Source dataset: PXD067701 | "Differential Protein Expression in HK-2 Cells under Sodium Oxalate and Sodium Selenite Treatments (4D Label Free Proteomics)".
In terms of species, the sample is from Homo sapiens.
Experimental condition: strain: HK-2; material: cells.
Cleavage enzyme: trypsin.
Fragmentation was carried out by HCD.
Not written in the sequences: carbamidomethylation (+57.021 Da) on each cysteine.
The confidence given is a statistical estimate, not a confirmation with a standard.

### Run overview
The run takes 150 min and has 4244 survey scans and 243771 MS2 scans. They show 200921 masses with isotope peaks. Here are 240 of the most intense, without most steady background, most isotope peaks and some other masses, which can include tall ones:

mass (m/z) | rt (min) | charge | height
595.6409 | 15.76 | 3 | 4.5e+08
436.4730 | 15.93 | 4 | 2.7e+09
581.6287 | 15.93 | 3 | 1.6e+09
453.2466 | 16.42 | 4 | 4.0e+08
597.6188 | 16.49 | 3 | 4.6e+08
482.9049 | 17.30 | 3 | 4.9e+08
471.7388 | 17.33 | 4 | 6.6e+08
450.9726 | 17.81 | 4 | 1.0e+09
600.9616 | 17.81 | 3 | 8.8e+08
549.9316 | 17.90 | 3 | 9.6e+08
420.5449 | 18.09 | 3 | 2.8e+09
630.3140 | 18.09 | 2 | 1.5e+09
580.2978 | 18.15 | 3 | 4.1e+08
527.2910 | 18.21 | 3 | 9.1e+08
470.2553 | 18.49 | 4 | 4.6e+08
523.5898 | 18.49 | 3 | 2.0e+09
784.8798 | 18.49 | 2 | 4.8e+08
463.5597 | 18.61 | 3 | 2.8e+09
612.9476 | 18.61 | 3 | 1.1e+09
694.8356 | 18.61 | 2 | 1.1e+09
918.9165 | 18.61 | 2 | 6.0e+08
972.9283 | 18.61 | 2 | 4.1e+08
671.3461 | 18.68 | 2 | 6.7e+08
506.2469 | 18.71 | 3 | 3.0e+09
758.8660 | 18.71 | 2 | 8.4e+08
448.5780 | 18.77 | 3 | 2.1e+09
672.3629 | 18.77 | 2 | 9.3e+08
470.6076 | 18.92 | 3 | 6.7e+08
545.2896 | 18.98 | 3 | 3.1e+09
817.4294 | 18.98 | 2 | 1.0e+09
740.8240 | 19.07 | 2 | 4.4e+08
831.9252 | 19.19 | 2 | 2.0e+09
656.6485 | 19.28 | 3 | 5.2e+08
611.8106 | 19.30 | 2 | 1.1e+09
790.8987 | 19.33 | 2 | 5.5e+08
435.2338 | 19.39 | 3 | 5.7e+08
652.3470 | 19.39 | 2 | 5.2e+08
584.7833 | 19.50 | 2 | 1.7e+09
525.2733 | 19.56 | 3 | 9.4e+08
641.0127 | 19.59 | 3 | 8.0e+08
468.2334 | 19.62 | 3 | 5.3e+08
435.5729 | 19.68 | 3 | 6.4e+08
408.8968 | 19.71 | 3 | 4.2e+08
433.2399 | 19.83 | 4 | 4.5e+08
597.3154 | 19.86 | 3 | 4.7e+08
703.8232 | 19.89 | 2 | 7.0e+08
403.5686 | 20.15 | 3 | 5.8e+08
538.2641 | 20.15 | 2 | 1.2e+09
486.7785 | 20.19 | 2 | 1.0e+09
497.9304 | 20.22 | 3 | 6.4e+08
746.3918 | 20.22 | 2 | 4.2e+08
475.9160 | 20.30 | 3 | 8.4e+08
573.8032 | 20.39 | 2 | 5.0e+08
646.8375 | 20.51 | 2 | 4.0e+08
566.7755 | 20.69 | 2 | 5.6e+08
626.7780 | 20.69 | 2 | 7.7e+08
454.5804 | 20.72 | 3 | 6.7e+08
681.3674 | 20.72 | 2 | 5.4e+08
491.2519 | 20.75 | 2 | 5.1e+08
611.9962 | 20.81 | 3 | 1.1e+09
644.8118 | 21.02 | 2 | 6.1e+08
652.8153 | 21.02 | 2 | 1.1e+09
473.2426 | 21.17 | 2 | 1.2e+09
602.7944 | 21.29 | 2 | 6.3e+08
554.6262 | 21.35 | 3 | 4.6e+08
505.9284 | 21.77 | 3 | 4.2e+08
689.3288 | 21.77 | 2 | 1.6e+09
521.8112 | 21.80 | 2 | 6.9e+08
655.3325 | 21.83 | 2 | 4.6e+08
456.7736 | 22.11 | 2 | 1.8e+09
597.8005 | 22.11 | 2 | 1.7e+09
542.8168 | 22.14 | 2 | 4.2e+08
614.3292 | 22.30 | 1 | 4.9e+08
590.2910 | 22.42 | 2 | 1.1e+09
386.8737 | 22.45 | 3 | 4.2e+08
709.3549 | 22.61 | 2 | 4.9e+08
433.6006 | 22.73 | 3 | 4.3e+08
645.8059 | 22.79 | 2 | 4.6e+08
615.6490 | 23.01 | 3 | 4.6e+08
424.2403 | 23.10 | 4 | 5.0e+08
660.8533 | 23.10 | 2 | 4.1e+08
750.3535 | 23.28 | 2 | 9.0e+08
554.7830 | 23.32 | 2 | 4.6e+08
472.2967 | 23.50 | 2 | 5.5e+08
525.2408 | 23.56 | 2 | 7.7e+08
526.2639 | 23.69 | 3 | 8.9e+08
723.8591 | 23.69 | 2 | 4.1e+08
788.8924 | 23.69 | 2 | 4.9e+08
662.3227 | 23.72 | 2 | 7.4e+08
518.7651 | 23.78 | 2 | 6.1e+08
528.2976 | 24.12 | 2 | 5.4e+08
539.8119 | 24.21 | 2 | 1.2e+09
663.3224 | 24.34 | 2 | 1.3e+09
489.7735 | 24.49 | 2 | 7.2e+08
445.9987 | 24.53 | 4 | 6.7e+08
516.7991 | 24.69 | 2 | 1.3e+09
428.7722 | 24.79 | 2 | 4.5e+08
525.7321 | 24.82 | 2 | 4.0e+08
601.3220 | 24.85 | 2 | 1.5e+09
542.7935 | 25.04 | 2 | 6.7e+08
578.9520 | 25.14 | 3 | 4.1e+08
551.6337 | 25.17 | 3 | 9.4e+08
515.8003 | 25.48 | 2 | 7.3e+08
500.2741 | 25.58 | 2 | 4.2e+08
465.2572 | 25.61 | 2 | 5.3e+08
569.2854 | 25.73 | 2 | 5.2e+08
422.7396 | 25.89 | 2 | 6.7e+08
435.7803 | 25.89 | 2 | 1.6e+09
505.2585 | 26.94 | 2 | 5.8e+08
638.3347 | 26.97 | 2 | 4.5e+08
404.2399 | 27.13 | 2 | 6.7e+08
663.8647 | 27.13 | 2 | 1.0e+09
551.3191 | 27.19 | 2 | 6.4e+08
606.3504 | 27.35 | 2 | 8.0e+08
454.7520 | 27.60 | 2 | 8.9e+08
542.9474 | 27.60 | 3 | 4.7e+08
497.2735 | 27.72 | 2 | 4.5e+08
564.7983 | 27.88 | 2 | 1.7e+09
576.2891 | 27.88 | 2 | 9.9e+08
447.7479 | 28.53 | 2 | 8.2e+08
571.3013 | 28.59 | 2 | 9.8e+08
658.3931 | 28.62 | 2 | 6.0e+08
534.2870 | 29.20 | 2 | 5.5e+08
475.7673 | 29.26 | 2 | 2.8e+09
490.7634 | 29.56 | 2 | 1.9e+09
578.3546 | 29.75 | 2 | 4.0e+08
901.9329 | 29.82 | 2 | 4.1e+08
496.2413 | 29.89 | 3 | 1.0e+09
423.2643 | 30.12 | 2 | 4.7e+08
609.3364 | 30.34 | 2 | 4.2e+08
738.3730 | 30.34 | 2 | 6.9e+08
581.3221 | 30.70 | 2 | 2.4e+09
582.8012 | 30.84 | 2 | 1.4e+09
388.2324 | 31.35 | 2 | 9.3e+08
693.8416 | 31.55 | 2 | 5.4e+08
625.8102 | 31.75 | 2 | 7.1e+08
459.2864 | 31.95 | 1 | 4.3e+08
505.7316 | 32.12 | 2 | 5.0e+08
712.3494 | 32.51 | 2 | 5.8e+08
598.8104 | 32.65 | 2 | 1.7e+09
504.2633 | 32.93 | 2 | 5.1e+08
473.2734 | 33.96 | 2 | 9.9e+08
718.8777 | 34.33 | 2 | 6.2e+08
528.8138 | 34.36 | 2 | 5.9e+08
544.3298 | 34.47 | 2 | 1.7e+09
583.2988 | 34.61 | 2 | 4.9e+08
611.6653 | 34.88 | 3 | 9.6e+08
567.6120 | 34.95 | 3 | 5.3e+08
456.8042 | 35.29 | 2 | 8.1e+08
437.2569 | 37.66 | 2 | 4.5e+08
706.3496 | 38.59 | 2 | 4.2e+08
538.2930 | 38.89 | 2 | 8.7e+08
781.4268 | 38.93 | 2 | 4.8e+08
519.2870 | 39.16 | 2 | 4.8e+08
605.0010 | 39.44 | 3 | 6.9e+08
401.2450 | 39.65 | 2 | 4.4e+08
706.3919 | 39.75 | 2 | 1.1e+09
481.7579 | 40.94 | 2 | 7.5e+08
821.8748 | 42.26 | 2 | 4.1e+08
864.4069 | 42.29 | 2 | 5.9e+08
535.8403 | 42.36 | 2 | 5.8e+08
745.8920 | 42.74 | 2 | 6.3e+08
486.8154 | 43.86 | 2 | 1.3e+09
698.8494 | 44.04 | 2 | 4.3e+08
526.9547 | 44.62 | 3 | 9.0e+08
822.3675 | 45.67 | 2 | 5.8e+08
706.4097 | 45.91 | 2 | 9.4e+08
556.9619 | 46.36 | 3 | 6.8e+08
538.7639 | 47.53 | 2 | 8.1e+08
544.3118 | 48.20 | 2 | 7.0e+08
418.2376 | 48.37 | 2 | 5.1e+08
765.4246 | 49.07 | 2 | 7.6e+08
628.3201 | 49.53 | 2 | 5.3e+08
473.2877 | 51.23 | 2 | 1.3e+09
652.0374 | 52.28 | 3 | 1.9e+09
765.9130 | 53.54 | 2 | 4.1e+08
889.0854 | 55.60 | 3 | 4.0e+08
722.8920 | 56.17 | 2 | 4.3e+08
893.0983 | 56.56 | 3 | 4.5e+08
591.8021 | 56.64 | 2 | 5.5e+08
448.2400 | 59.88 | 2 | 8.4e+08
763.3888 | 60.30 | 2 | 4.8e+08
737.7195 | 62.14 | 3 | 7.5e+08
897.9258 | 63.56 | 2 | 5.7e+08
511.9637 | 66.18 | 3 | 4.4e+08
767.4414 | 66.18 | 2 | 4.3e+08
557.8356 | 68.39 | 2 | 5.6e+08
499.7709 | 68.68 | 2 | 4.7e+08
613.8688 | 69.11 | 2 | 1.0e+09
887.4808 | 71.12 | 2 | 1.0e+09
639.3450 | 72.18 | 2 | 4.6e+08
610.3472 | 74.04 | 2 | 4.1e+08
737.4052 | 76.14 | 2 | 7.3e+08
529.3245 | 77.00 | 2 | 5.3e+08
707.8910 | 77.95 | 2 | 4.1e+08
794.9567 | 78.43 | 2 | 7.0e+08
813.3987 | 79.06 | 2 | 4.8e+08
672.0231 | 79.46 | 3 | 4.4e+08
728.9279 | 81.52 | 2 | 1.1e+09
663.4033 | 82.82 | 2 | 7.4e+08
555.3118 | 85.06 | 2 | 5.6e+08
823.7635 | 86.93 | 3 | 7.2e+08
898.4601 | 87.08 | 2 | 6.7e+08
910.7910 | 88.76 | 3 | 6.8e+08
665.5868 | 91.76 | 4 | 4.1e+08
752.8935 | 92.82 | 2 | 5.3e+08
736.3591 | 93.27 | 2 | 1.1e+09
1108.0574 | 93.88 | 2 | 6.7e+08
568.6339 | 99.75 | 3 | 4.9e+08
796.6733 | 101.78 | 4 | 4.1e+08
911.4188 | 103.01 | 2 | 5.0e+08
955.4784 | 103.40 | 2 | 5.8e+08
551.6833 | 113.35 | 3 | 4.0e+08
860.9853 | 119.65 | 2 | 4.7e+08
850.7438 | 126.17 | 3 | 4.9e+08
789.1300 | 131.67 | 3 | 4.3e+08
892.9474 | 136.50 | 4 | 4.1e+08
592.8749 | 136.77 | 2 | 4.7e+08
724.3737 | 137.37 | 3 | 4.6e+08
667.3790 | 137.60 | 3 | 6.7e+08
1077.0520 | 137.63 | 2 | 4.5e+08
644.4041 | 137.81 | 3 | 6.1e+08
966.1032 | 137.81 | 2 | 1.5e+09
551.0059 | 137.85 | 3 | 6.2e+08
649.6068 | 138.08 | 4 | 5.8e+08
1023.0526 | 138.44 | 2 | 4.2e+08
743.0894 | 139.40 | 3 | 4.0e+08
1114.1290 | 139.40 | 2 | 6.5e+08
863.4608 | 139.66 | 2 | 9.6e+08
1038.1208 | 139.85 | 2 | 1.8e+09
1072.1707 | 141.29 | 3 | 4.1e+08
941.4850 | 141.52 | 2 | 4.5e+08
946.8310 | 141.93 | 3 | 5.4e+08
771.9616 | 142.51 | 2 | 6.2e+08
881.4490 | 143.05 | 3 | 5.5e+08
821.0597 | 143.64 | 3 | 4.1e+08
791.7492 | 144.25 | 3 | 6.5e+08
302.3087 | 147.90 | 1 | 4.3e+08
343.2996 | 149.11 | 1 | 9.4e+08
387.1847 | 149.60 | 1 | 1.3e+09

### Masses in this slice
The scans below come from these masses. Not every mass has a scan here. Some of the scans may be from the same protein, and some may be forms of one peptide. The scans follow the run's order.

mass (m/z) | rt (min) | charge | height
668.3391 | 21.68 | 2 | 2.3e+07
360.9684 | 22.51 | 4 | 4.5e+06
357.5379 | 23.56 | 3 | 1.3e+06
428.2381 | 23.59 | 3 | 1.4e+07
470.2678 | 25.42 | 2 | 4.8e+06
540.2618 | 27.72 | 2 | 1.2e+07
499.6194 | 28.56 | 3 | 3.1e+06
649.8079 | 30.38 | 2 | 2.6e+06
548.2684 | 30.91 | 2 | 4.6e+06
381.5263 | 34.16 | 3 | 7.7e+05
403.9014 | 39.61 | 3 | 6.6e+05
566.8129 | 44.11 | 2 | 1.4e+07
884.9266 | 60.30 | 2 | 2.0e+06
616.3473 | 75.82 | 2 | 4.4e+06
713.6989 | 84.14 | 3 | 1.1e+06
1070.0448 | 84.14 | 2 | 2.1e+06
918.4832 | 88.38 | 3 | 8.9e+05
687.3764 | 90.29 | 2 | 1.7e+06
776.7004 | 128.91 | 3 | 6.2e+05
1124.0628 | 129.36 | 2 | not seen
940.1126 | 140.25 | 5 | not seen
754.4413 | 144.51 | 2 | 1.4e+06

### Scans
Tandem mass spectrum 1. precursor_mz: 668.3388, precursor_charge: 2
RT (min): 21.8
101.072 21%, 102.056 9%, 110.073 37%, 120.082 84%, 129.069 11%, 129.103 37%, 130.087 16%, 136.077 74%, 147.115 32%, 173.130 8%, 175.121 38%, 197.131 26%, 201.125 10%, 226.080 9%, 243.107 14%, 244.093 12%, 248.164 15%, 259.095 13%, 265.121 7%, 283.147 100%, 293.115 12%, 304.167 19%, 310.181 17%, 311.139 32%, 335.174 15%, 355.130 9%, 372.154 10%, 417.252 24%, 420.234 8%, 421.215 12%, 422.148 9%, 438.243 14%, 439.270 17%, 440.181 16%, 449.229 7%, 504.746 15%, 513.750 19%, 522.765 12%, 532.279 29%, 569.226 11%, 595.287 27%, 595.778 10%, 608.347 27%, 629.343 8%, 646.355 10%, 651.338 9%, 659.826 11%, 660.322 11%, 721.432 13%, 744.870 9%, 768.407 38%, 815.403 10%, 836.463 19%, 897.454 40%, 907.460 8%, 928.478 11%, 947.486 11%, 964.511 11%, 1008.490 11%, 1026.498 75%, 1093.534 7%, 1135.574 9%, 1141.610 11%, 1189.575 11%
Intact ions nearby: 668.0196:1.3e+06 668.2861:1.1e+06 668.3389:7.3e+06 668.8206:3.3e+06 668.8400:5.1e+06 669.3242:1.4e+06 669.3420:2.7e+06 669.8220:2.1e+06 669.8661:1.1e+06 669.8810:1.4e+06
Assignment: AGNEQDLGIQYK
Probability: 99%
Explained peaks: a2 (101.072) | Imm-E (102.056) | b2 (129.069) | y1-H2O (129.103) | y1-NH3 (130.087) | Imm-Y (136.077) | y1 (147.115) | b3-NH3 (226.080) | b3 (243.107) | y2 (310.181) | b4-NH3 (355.130) | b4 (372.154) | y3-NH3 (421.215) | y3 (438.243) | y10-H2O 2+ (595.287) | y10-NH3 2+ (595.778) | y5 (608.347) | p-NH3 2+ (659.826) | p-NH3 2+ isotope (660.322) | y6 (721.432) | y7 (836.463) | y8-NH3 (947.486) | y8 (964.511) | b10-H2O (1008.490) | b10 (1026.498) | y9 (1093.534) | y10-H2O (1189.575)

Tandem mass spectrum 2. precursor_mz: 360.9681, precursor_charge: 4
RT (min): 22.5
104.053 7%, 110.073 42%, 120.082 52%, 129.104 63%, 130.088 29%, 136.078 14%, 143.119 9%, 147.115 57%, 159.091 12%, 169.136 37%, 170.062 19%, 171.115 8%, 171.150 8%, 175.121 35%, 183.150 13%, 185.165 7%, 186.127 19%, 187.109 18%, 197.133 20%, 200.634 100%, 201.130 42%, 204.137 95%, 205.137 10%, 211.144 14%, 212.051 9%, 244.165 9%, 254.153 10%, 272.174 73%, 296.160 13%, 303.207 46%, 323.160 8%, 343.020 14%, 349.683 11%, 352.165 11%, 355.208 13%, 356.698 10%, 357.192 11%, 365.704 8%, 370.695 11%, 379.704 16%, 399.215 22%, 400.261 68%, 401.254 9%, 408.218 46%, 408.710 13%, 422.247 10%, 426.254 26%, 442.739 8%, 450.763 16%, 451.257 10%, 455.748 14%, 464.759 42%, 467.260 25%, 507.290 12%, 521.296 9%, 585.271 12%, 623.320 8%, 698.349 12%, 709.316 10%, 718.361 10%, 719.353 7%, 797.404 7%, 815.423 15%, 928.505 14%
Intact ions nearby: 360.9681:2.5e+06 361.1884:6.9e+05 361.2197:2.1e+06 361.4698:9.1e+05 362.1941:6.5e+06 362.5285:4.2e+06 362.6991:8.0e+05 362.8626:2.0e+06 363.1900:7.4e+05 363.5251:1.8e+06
Assignment: LPTAHHTLGLPVGK
Probability: 98%
Explained peaks: Imm-H (110.073) | y1-H2O (129.104) | y1-NH3 (130.088) | int(LG-CO) (143.119) | y1 (147.115) | int(PV-CO) (169.136) | int(LG) (171.115) | a2 (183.150) | y2-H2O (186.127) | y2-NH3 (187.109) | int(PV) (197.133) | y4 2+ (200.634) | y2 (204.137) | b2 (211.144) | int(PVG) (254.153) | y3 (303.207) | b7-H2O 2+ (370.695) | b7 2+ (379.704) | y4 (400.261) | b9-H2O 2+ (455.748) | b9 2+ (464.759) | b10 2+ (521.296) | b9 (928.505)

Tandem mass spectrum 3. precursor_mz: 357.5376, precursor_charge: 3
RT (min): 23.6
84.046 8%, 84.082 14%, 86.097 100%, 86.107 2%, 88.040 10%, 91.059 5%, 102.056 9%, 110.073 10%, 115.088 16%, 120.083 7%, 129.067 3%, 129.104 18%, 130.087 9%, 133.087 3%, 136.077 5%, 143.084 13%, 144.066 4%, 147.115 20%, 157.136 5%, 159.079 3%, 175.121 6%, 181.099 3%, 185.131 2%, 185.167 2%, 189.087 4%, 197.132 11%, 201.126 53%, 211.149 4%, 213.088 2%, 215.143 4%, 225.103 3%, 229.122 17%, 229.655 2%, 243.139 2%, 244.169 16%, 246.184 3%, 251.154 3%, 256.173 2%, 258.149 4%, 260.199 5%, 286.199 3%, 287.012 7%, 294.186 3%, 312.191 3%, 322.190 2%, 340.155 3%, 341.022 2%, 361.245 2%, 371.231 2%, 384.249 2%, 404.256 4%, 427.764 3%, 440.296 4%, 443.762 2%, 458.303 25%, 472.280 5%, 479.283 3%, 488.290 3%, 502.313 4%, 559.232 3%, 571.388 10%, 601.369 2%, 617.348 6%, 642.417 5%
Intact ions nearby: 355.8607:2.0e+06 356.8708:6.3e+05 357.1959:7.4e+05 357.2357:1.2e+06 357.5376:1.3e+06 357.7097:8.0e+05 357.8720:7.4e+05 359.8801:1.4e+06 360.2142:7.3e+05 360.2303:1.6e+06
Assignment: DTSHLLSAVK
Probability: 70%
Explained peaks: Imm-K-NH3 (84.082) | Imm-L/I (86.097) | a1 (88.040) | Imm-H (110.073) | y1-H2O (129.104) | y1-NH3 (130.087) | y1 (147.115) | a2 (189.087) | y2 (246.184) | int(SAV) (258.149) | int(LSAV) (371.231) | y7 2+ (384.249) | y4 (404.256) | y8 2+ (427.764)

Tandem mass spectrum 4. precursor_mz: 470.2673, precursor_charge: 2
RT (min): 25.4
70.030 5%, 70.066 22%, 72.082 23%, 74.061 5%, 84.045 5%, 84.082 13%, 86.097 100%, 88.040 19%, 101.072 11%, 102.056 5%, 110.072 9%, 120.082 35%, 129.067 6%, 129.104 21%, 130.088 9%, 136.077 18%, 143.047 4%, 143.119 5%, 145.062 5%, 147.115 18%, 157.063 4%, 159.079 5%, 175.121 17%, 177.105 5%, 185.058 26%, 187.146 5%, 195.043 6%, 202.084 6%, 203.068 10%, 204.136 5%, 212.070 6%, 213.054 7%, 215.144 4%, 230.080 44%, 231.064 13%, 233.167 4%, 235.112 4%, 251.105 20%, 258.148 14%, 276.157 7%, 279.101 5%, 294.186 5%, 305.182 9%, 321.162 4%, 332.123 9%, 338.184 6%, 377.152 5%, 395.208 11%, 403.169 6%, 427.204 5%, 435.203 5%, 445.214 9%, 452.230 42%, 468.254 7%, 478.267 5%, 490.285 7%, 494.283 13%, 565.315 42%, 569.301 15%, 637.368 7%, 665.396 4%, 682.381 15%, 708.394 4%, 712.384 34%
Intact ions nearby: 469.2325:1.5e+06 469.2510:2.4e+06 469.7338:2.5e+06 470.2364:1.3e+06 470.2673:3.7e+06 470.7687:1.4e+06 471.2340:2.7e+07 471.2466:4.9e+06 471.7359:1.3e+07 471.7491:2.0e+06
Assignment: SGLLTYTGK
Probability: 98%
Explained peaks: Imm-T (74.061) | Imm-K-NH3 (84.082) | Imm-L/I (86.097) | y1-H2O (129.104) | y1-NH3 (130.088) | Imm-Y (136.077) | b2 (145.062) | y1 (147.115) | y2 (204.136) | b3 (258.148) | y3 (305.182) | y4 (468.254) | y5 (569.301) | y6 (682.381)

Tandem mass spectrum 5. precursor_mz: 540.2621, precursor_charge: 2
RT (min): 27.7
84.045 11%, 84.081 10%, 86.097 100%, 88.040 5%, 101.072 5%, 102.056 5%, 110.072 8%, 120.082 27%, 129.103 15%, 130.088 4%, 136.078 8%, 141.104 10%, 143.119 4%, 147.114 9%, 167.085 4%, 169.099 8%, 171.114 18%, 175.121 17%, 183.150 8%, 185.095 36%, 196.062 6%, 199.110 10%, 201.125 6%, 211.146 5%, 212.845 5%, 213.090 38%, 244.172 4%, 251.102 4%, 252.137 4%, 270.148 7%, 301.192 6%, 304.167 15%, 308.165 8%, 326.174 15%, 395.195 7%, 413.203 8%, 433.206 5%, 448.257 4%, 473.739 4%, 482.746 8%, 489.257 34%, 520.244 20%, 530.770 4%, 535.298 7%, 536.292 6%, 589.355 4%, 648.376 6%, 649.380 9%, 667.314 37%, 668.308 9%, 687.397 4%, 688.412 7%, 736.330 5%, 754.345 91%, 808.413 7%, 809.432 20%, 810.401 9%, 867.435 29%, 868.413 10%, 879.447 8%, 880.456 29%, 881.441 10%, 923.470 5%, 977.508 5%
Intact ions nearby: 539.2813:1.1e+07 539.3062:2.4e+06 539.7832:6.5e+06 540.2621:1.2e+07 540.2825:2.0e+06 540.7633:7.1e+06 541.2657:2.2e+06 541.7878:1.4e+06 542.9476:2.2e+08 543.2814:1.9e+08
Assignment: DPLSFSEER
Probability: 99%
Explained peaks: Imm-E-H2O (84.045) | Imm-L/I (86.097) | a1 (88.040) | Imm-E (102.056) | Imm-F (120.082) | y1 (175.121) | int(PL-CO) (183.150) | a2 (185.095) | int(LS) (201.125) | int(PL) (211.146) | b2 (213.090) | y2 (304.167) | b3-H2O (308.165) | b3 (326.174) | b4-H2O (395.195) | b4 (413.203) | y3 (433.206) | y8-H2O 2+ (473.739) | y8 2+ (482.746) | y4 (520.244) | y5 (667.314) | y6-H2O (736.330) | y6 (754.345) | y7 (867.435)

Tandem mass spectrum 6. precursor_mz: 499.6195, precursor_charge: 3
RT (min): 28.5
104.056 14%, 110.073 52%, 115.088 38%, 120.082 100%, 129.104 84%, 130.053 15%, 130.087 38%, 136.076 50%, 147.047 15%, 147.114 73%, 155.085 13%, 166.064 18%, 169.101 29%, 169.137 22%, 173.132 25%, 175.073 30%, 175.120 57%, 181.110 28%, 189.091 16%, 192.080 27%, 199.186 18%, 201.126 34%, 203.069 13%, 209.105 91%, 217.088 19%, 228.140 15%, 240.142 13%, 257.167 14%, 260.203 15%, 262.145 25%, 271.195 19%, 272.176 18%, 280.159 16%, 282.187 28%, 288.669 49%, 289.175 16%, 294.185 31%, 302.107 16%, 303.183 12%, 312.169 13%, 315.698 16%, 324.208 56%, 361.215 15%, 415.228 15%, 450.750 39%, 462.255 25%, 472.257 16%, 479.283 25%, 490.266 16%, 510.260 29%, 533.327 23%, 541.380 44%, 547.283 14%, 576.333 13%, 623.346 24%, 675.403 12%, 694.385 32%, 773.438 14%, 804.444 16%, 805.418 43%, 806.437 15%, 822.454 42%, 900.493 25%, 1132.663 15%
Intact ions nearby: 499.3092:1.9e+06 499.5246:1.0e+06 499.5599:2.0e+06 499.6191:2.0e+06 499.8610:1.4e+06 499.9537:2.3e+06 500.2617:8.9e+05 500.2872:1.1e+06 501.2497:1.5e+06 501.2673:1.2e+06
Assignment: KHVNPVQALSEFK
Probability: 99%
Explained peaks: Imm-H (110.073) | Imm-F (120.082) | y1-H2O (129.104) | y1-NH3 (130.087) | y1 (147.114) | b4 2+ (240.142) | b5-NH3 2+ (280.159) | b5 2+ (288.669) | y2 (294.185) | b4-NH3 (462.255) | y4 (510.260) | b5 (576.333) | y5 (623.346) | b6 (675.403) | y6 (694.385) | y7-NH3 (805.418)

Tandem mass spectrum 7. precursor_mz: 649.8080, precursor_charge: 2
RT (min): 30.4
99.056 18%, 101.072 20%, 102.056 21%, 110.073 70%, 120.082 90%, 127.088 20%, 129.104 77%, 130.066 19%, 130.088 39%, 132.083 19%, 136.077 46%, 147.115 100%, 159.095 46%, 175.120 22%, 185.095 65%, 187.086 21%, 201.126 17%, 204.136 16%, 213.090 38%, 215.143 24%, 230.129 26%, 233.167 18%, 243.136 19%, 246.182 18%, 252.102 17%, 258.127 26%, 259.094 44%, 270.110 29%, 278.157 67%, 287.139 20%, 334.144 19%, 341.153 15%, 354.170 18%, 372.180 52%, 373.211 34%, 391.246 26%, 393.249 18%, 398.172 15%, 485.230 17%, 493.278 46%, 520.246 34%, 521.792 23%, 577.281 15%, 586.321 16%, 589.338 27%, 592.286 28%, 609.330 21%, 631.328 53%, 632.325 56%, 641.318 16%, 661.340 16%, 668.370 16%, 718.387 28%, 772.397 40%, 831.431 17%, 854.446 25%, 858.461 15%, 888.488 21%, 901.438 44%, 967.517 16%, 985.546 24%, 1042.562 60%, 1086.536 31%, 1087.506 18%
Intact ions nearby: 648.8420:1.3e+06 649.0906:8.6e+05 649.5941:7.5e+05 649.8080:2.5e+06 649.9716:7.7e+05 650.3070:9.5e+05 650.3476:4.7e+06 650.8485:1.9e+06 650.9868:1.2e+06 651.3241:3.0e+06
Assignment: DPGQEYSEFVK
Probability: 99%
Explained peaks: Imm-Q (101.072) | Imm-E (102.056) | Imm-F (120.082) | y1-H2O (129.104) | y1-NH3 (130.088) | Imm-Y (136.077) | y1 (147.115) | a2 (185.095) | b2 (213.090) | y2 (246.182) | b3-H2O (252.102) | b3 (270.110) | y3 (393.249) | b4 (398.172) | y10 2+ (592.286) | y5 (609.330) | y6 (772.397) | y7 (901.438) | y9 (1086.536)

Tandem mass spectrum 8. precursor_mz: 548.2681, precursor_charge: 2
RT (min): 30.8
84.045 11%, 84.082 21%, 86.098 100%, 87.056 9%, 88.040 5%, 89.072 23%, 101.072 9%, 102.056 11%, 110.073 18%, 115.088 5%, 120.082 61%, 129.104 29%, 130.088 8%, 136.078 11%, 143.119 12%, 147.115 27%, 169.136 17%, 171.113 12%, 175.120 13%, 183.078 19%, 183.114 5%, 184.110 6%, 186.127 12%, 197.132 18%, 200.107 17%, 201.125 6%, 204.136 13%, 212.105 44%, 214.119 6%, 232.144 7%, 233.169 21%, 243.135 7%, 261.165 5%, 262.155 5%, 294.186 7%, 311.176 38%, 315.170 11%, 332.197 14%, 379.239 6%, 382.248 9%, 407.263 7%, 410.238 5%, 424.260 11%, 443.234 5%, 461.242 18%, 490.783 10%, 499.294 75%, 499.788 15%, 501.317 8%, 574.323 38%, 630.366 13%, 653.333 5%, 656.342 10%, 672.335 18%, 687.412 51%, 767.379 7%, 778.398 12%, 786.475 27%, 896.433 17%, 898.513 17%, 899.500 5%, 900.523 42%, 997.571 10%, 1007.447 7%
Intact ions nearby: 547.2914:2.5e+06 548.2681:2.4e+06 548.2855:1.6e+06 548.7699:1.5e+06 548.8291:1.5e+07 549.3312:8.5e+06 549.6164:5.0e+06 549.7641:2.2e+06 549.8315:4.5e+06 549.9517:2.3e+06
Assignment: AQENMDLFK
Probability: 90%
Explained peaks: Imm-E-H2O (84.045) | Imm-K-NH3 (84.082) | Imm-L/I (86.098) | Imm-N (87.056) | Imm-D (88.040) | Imm-Q (101.072) | Imm-E (102.056) | Imm-F (120.082) | y1-H2O (129.104) | y1-NH3 (130.088) | y1 (147.115) | b2-NH3 (183.078) | b2 (200.107) | y2 (294.186) | y3 (407.263) | y5 (653.333) | y6 (767.379) | y7 (896.433) | y8-NH3 (1007.447)

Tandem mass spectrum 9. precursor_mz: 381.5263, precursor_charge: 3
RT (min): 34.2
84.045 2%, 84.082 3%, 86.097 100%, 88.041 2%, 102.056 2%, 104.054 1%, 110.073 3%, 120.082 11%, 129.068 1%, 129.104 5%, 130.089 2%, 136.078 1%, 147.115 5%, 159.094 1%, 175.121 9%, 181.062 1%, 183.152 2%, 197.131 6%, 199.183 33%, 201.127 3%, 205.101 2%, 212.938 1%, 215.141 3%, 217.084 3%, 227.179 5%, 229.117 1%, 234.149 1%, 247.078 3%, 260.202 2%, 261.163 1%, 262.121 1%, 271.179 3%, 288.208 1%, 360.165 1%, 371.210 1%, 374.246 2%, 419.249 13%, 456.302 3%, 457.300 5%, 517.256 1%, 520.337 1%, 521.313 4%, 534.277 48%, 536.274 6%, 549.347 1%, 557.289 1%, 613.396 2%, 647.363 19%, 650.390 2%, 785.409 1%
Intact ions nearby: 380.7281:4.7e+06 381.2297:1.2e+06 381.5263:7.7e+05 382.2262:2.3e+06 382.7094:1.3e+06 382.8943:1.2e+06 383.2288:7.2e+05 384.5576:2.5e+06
Assignment: DELDLWHSK
Probability: 75%
Explained peaks: Imm-E-H2O (84.045) | Imm-K-NH3 (84.082) | Imm-L/I (86.097) | a1 (88.041) | Imm-E (102.056) | Imm-H (110.073) | y1-H2O (129.104) | y1-NH3 (130.089) | y1 (147.115) | Imm-W (159.094) | a2 (217.084) | y2 (234.149) | y3 (371.210) | y4 (557.289) | y6 (785.409)

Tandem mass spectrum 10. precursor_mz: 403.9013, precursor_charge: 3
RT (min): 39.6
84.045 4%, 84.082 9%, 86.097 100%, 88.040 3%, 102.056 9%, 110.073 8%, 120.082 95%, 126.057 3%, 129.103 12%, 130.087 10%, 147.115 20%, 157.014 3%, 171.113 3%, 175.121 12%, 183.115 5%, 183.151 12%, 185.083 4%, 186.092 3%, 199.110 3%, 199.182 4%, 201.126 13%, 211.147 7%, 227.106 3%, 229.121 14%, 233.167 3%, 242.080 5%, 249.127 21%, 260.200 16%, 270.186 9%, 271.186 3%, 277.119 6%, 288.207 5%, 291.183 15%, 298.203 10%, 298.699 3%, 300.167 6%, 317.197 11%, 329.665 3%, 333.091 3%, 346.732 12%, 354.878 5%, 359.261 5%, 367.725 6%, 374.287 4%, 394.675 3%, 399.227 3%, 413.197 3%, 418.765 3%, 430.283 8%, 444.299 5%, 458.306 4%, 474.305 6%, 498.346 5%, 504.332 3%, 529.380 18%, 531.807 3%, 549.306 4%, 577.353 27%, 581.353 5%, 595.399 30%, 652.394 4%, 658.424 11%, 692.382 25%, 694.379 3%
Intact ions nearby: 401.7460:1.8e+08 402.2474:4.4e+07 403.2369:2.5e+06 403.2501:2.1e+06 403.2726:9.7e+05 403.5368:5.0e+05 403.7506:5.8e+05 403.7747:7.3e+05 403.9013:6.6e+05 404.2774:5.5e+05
Assignment: FPEALGHVALR
Probability: 50%
Explained peaks: Imm-E-H2O (84.045) | Imm-L/I (86.097) | Imm-E (102.056) | Imm-H (110.073) | Imm-F (120.082) | y1 (175.121) | y2 (288.207) | y10 3+ (354.878) | y8 2+ (418.765) | y4 (458.306) | y10 2+ (531.807) | y6 (652.394)

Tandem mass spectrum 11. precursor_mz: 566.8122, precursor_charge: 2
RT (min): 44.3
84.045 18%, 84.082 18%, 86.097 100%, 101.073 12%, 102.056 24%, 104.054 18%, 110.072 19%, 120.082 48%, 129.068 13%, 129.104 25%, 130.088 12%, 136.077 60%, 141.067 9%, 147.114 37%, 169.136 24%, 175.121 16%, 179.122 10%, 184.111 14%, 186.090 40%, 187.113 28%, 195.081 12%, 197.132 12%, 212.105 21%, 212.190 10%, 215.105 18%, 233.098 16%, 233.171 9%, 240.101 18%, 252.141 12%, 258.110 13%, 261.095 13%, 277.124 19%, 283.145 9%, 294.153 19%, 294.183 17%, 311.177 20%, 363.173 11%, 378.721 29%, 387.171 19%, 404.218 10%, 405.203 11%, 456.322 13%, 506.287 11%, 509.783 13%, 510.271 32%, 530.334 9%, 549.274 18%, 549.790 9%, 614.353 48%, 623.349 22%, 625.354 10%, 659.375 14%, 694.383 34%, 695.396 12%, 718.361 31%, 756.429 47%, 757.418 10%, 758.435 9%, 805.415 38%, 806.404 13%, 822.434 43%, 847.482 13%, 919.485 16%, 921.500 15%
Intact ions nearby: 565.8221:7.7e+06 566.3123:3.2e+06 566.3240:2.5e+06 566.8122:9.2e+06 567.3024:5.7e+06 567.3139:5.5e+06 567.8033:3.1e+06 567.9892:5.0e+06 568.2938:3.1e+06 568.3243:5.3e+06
Compared with scan 6, the neutral mass is about 364.23 Da lighter. Recurring here: that scan's y1, y2 and y6. Shifted by that mass: scan 6's b5 to 212.105 (b2 here), b6 to 311.177 (b3 here).
Assignment: NPVQALSEFK
Probability: 99%
Explained peaks: Imm-E-H2O (84.045) | Imm-K-NH3 (84.082) | Imm-L/I (86.097) | Imm-Q (101.073) | Imm-E (102.056) | Imm-F (120.082) | y1-H2O (129.104) | y1-NH3 (130.088) | y1 (147.114) | a2 (184.111) | b2-NH3 (195.081) | b2 (212.105) | y2 (294.183) | b3 (311.177) | y9 2+ (509.783) | b5 (510.271) | b6 (623.349) | y6 (694.383) | y7-NH3 (805.415) | y7 (822.434) | y8 (921.500)

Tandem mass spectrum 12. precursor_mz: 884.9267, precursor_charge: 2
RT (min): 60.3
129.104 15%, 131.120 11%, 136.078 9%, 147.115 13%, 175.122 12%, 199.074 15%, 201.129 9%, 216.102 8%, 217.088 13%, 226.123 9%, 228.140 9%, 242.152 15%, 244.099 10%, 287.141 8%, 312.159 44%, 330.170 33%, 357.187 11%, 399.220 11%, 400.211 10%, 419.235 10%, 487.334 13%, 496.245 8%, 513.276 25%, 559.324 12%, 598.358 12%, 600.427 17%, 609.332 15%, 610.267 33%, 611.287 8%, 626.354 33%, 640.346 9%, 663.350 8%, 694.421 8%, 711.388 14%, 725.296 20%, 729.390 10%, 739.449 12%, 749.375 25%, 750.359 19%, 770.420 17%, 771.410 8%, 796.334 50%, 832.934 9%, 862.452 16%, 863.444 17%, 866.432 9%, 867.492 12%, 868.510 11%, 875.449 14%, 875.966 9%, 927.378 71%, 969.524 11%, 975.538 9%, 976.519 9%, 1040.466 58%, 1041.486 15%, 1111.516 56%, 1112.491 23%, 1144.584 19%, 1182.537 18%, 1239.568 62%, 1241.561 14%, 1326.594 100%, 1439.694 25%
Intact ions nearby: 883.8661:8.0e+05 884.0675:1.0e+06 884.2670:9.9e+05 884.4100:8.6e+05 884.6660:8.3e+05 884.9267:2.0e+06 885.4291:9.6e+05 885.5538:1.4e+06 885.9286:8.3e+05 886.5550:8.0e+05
Assignment: ESIISGAALMADSSCTR
Probability: 99%
Explained peaks: y1 (175.122) | b2-H2O (199.074) | int(SGA) (216.102) | b2 (217.088) | int(SGAA) (287.141) | b3-H2O (312.159) | b3 (330.170) | y5 (610.267) | y12-H2O 2+ (611.287) | b7-H2O (640.346) | y6 (725.296) | b8 (729.390) | y7 (796.334) | y8 (927.378) | y9 (1040.466) | y11 (1182.537) | y12 (1239.568) | y13 (1326.594) | y14 (1439.694)

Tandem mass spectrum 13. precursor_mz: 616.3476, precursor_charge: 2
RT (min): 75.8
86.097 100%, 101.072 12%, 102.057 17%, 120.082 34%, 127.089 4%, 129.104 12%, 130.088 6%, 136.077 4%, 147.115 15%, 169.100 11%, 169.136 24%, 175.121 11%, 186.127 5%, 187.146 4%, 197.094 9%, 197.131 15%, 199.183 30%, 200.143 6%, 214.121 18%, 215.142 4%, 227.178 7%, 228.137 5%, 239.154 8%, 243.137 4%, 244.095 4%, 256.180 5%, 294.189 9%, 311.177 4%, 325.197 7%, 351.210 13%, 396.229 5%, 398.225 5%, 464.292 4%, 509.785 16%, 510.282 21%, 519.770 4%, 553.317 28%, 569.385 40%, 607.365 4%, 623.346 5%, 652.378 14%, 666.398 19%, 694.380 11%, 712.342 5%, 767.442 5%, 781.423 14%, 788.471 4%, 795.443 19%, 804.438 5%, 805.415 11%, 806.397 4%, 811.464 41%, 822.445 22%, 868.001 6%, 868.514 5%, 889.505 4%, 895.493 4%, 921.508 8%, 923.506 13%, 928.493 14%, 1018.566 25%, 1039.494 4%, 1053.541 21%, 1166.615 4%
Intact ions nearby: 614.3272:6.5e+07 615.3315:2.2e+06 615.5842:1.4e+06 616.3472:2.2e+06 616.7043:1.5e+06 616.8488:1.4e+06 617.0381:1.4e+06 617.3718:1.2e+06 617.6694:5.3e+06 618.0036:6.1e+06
Relative to scan 11, the neutral mass is about 99.07 Da heavier. The peaks in common include scan 11's y1, y2, y6, y7, y8 and y9 2+. Shifted by that mass: that scan's b2 to 311.177 (b3 here).
Assignment: VNPVQALSEFK
Probability: 99%
Explained peaks: Imm-L/I (86.097) | Imm-Q (101.072) | Imm-E (102.057) | Imm-F (120.082) | y1-H2O (129.104) | y1-NH3 (130.088) | y1 (147.115) | a2 (186.127) | b2-NH3 (197.094) | b2 (214.121) | y2 (294.189) | b3 (311.177) | int(PVQA) (396.229) | y9 2+ (509.785) | y5 (623.346) | y6 (694.380) | y7-H2O (804.438) | y7-NH3 (805.415) | y7 (822.445) | y8 (921.508) | y9 (1018.566)

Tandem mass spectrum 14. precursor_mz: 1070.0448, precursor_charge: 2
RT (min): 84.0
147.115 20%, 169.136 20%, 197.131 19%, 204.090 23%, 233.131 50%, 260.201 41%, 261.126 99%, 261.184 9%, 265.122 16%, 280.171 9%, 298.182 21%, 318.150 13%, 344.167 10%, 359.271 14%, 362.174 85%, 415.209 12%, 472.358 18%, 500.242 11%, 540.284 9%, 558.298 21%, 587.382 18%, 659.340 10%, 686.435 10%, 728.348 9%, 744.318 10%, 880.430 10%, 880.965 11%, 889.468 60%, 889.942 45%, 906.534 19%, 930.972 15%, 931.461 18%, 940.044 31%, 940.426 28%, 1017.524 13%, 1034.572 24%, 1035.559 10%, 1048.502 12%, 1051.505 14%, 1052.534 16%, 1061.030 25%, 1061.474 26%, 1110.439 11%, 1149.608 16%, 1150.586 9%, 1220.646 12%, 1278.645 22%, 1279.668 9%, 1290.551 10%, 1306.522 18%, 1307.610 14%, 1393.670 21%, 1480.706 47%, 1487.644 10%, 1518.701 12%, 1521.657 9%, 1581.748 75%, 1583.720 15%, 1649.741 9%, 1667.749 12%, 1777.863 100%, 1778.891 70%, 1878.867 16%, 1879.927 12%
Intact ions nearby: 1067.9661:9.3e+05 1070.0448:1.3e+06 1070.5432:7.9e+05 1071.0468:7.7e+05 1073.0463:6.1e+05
Assignment: PYTPVTSDEDQGYVDLVIK
Probability: 99%
Explained peaks: y1 (147.115) | int(PV) (197.131) | a2 (233.131) | y2 (260.201) | b2 (261.126) | b3-H2O (344.167) | y3 (359.271) | b3 (362.174) | y4 (472.358) | b5-H2O (540.284) | b5 (558.298) | y5 (587.382) | b6 (659.340) | y6 (686.435) | b7-H2O (728.348) | y16-H2O 2+ (880.430) | y8 (906.534) | y17-H2O 2+ (930.972) | y17-NH3 2+ (931.461) | y9 (1034.572) | p-H2O 2+ (1061.030) | y10 (1149.608) | y11 (1278.645) | b12 (1290.551) | y12 (1393.670) | y13 (1480.706) | y14 (1581.748) | y16 (1777.863)

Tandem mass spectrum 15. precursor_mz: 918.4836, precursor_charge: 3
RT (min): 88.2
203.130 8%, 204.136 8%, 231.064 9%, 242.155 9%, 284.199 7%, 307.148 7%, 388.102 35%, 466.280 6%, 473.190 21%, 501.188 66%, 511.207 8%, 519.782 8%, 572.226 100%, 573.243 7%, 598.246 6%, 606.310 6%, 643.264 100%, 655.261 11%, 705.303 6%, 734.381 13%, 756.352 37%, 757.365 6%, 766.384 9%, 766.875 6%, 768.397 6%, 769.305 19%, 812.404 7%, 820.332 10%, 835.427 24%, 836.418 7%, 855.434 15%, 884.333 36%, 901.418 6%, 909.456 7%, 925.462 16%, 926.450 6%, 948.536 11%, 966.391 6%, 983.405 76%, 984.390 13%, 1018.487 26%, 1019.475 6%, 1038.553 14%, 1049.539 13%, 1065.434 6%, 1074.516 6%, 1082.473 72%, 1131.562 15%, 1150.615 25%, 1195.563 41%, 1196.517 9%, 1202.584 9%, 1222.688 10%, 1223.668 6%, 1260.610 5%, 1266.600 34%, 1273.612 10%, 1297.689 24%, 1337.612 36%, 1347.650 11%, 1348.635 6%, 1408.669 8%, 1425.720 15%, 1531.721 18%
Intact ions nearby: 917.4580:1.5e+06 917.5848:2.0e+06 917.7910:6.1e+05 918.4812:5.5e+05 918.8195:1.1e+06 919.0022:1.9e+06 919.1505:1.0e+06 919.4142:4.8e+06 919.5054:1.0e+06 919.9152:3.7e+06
Assignment: IGCHGSSLLILAPSEAEYVNSLASHK
Probability: 60%
Explained peaks: b10 2+ (519.782) | y14-H2O 2+ (757.365) | y14 2+ (766.384) | b15 2+ (768.397) | b9 (925.462) | b10 (1038.553) | b12 (1222.688) | y12 (1347.650) | y14 (1531.721)

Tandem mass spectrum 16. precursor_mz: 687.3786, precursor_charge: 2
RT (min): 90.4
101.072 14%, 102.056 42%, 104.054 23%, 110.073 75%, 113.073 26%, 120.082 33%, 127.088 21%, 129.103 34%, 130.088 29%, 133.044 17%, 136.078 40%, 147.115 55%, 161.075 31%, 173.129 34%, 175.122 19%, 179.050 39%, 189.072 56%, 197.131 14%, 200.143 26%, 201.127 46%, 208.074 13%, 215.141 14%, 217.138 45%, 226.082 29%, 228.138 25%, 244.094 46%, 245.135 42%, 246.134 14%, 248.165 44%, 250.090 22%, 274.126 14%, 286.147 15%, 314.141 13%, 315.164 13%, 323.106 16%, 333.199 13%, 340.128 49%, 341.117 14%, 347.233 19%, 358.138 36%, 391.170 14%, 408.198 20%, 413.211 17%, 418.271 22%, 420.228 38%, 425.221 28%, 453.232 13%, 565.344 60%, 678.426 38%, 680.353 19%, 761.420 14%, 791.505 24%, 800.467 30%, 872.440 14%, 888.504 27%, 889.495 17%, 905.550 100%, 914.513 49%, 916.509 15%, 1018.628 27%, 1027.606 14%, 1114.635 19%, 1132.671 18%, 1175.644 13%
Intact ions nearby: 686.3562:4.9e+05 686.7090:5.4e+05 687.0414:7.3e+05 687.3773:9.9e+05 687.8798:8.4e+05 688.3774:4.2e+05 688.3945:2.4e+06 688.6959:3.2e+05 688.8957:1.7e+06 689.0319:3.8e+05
Assignment: GMASLNLPAVSWK
Probability: 99%
Explained peaks: Imm-M (104.054) | y1-H2O (129.103) | y1-NH3 (130.088) | y1 (147.115) | a2 (161.075) | b2 (189.072) | y2 (333.199) | y3 (420.228) | y7 (800.467) | y8 (914.513) | y9 (1027.606) | y10 (1114.635)

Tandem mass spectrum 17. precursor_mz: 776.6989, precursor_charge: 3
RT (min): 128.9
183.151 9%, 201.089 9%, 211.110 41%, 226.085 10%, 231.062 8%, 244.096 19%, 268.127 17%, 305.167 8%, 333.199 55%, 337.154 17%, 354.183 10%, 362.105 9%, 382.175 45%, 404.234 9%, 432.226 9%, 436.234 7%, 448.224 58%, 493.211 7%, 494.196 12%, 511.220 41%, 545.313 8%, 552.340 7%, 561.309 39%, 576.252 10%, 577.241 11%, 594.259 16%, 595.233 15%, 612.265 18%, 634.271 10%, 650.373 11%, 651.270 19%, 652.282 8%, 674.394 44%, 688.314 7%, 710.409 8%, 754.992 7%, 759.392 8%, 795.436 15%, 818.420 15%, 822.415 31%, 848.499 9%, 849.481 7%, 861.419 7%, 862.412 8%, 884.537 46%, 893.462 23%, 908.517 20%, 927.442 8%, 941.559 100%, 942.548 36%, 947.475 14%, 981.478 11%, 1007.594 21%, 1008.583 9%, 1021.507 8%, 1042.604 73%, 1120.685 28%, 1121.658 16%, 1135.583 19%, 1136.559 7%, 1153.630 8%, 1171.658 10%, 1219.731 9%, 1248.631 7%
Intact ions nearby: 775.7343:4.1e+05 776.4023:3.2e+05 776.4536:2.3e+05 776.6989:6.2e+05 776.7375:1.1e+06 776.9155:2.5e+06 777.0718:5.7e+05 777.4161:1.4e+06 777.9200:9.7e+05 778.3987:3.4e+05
Assignment: DDMLDVETDAYIHCVSAFVK
Probability: 60%
Explained peaks: b2 (231.062) | b3 (362.105) | y15-NH3 2+ (861.419) | y16 2+ (927.442) | y8 (947.475)

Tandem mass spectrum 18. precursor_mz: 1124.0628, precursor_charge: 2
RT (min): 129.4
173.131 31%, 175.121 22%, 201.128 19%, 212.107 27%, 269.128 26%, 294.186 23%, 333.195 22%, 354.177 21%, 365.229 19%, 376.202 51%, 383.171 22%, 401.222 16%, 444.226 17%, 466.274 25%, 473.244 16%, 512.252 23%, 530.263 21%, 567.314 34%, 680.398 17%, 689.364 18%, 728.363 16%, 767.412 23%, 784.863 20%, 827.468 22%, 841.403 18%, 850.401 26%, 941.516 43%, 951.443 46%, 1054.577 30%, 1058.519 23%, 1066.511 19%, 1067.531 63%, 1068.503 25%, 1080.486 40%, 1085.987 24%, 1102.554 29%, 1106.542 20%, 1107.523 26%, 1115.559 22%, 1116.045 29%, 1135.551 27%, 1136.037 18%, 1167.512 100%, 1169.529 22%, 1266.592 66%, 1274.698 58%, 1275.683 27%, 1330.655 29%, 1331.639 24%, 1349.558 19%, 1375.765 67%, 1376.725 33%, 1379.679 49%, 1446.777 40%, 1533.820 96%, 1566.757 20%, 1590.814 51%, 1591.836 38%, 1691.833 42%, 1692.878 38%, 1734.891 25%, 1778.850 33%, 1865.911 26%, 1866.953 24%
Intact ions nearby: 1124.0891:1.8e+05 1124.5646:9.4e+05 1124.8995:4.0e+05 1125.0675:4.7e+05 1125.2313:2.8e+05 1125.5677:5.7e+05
Assignment: no peptide assigned

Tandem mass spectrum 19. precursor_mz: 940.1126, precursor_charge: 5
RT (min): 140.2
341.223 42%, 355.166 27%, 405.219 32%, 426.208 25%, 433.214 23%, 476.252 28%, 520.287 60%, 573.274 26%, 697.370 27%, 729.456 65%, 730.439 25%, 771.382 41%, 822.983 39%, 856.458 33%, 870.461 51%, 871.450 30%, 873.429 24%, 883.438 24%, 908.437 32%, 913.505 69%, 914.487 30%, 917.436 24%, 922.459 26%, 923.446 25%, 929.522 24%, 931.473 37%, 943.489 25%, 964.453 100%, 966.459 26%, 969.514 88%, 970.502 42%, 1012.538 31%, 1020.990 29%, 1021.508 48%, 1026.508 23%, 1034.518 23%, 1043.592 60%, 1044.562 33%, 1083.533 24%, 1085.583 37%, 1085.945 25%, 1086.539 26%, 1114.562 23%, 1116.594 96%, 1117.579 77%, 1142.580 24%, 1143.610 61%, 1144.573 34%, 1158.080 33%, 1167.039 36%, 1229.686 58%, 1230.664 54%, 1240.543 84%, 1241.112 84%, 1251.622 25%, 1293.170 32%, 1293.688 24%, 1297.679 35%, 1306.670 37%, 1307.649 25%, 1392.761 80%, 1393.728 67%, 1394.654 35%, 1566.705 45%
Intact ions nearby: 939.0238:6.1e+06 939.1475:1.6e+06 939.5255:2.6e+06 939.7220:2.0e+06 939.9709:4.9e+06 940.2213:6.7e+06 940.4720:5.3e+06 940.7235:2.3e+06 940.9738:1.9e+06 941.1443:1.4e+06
Assignment: unknown

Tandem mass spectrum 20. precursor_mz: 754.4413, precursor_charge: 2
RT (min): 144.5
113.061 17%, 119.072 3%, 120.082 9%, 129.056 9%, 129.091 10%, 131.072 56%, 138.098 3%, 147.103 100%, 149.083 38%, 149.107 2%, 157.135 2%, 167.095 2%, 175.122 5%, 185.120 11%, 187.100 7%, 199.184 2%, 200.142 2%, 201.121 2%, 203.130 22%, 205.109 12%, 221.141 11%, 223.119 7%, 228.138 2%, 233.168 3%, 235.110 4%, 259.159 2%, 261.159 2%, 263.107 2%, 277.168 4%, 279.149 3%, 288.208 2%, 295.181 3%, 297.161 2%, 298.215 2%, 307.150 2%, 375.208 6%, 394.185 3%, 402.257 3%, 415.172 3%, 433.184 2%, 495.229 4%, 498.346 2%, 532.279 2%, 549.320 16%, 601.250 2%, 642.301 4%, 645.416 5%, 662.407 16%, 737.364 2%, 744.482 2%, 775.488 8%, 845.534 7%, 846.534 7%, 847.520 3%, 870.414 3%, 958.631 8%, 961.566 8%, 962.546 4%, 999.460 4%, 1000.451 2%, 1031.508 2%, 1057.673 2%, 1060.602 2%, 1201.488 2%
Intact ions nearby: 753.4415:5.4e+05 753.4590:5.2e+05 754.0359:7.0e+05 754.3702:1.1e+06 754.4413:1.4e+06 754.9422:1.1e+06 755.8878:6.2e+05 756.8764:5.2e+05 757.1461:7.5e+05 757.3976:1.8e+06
Assignment: DFSTVLTVFPILR
Probability: 80%
Explained peaks: Imm-F (120.082) | y1 (175.122) | a2 (235.110) | b2 (263.107) | y2 (288.208) | b4-H2O (433.184) | y4 (498.346) | y5 (645.416) | y6 (744.482) | y7 (845.534) | y7 isotope (846.534) | y8 (958.631) | y9 (1057.673)

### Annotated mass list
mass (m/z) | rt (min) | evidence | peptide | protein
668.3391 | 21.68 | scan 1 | AGNEQDLGIQYK | CTNNA1
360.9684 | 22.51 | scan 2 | LPTAHHTLGLPVGK | CYB5R1
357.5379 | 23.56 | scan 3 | DTSHLLSAVK (uncertain) | SYNE2, if the peptide is right
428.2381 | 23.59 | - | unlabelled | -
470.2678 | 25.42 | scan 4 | SGLLTYTGK | CYB5R1
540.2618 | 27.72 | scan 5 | DPLSFSEER | CTNNA1
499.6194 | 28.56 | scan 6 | KHVNPVQALSEFK | CTNNA1
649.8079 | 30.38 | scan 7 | DPGQEYSEFVK | ARHGAP29
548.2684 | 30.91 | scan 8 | AQENMDLFK | CTNNA1
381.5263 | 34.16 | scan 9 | DELDLWHSK (uncertain) | SYNE2, if the peptide is right
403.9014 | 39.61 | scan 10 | FPEALGHVALR (uncertain) | PITPNM1, if the peptide is right
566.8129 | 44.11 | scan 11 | NPVQALSEFK | CTNNA1
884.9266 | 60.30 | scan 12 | ESIISGAALMADSSCTR | CTNNA1 (or a close relative)
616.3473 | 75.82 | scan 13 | VNPVQALSEFK | CTNNA1
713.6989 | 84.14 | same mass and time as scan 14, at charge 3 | PYTPVTSDEDQGYVDLVIK | CYB5R1
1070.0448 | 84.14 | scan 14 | PYTPVTSDEDQGYVDLVIK | CYB5R1
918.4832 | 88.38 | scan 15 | IGCHGSSLLILAPSEAEYVNSLASHK (uncertain) | DDX31, if the peptide is right
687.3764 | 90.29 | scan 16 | GMASLNLPAVSWK | CTNNA1
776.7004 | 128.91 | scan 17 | DDMLDVETDAYIHCVSAFVK (uncertain) | EXOC7, if the peptide is right
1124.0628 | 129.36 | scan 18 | unlabelled | -
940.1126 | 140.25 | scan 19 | unlabelled | -
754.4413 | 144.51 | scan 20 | DFSTVLTVFPILR (uncertain) | EXOC7, if the peptide is right

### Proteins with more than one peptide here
- Scans 1, 5, 6, 8, 11, 12, 13 and 16: 8 peptides of Catenin alpha-1 (CTNNA1, P35221). These scans cover residues 167-178, 292-300, 310-326, 480-488, 848-860 and 889-901 of its 906 residues. 1 of the peptides could also come from a close relative.
- Scans 2, 4 and 14: 3 peptides of NADH-cytochrome b5 reductase 1 (CYB5R1, Q9UHQ9). These scans cover residues 68-81, 97-115 and 150-158 of its 305 residues.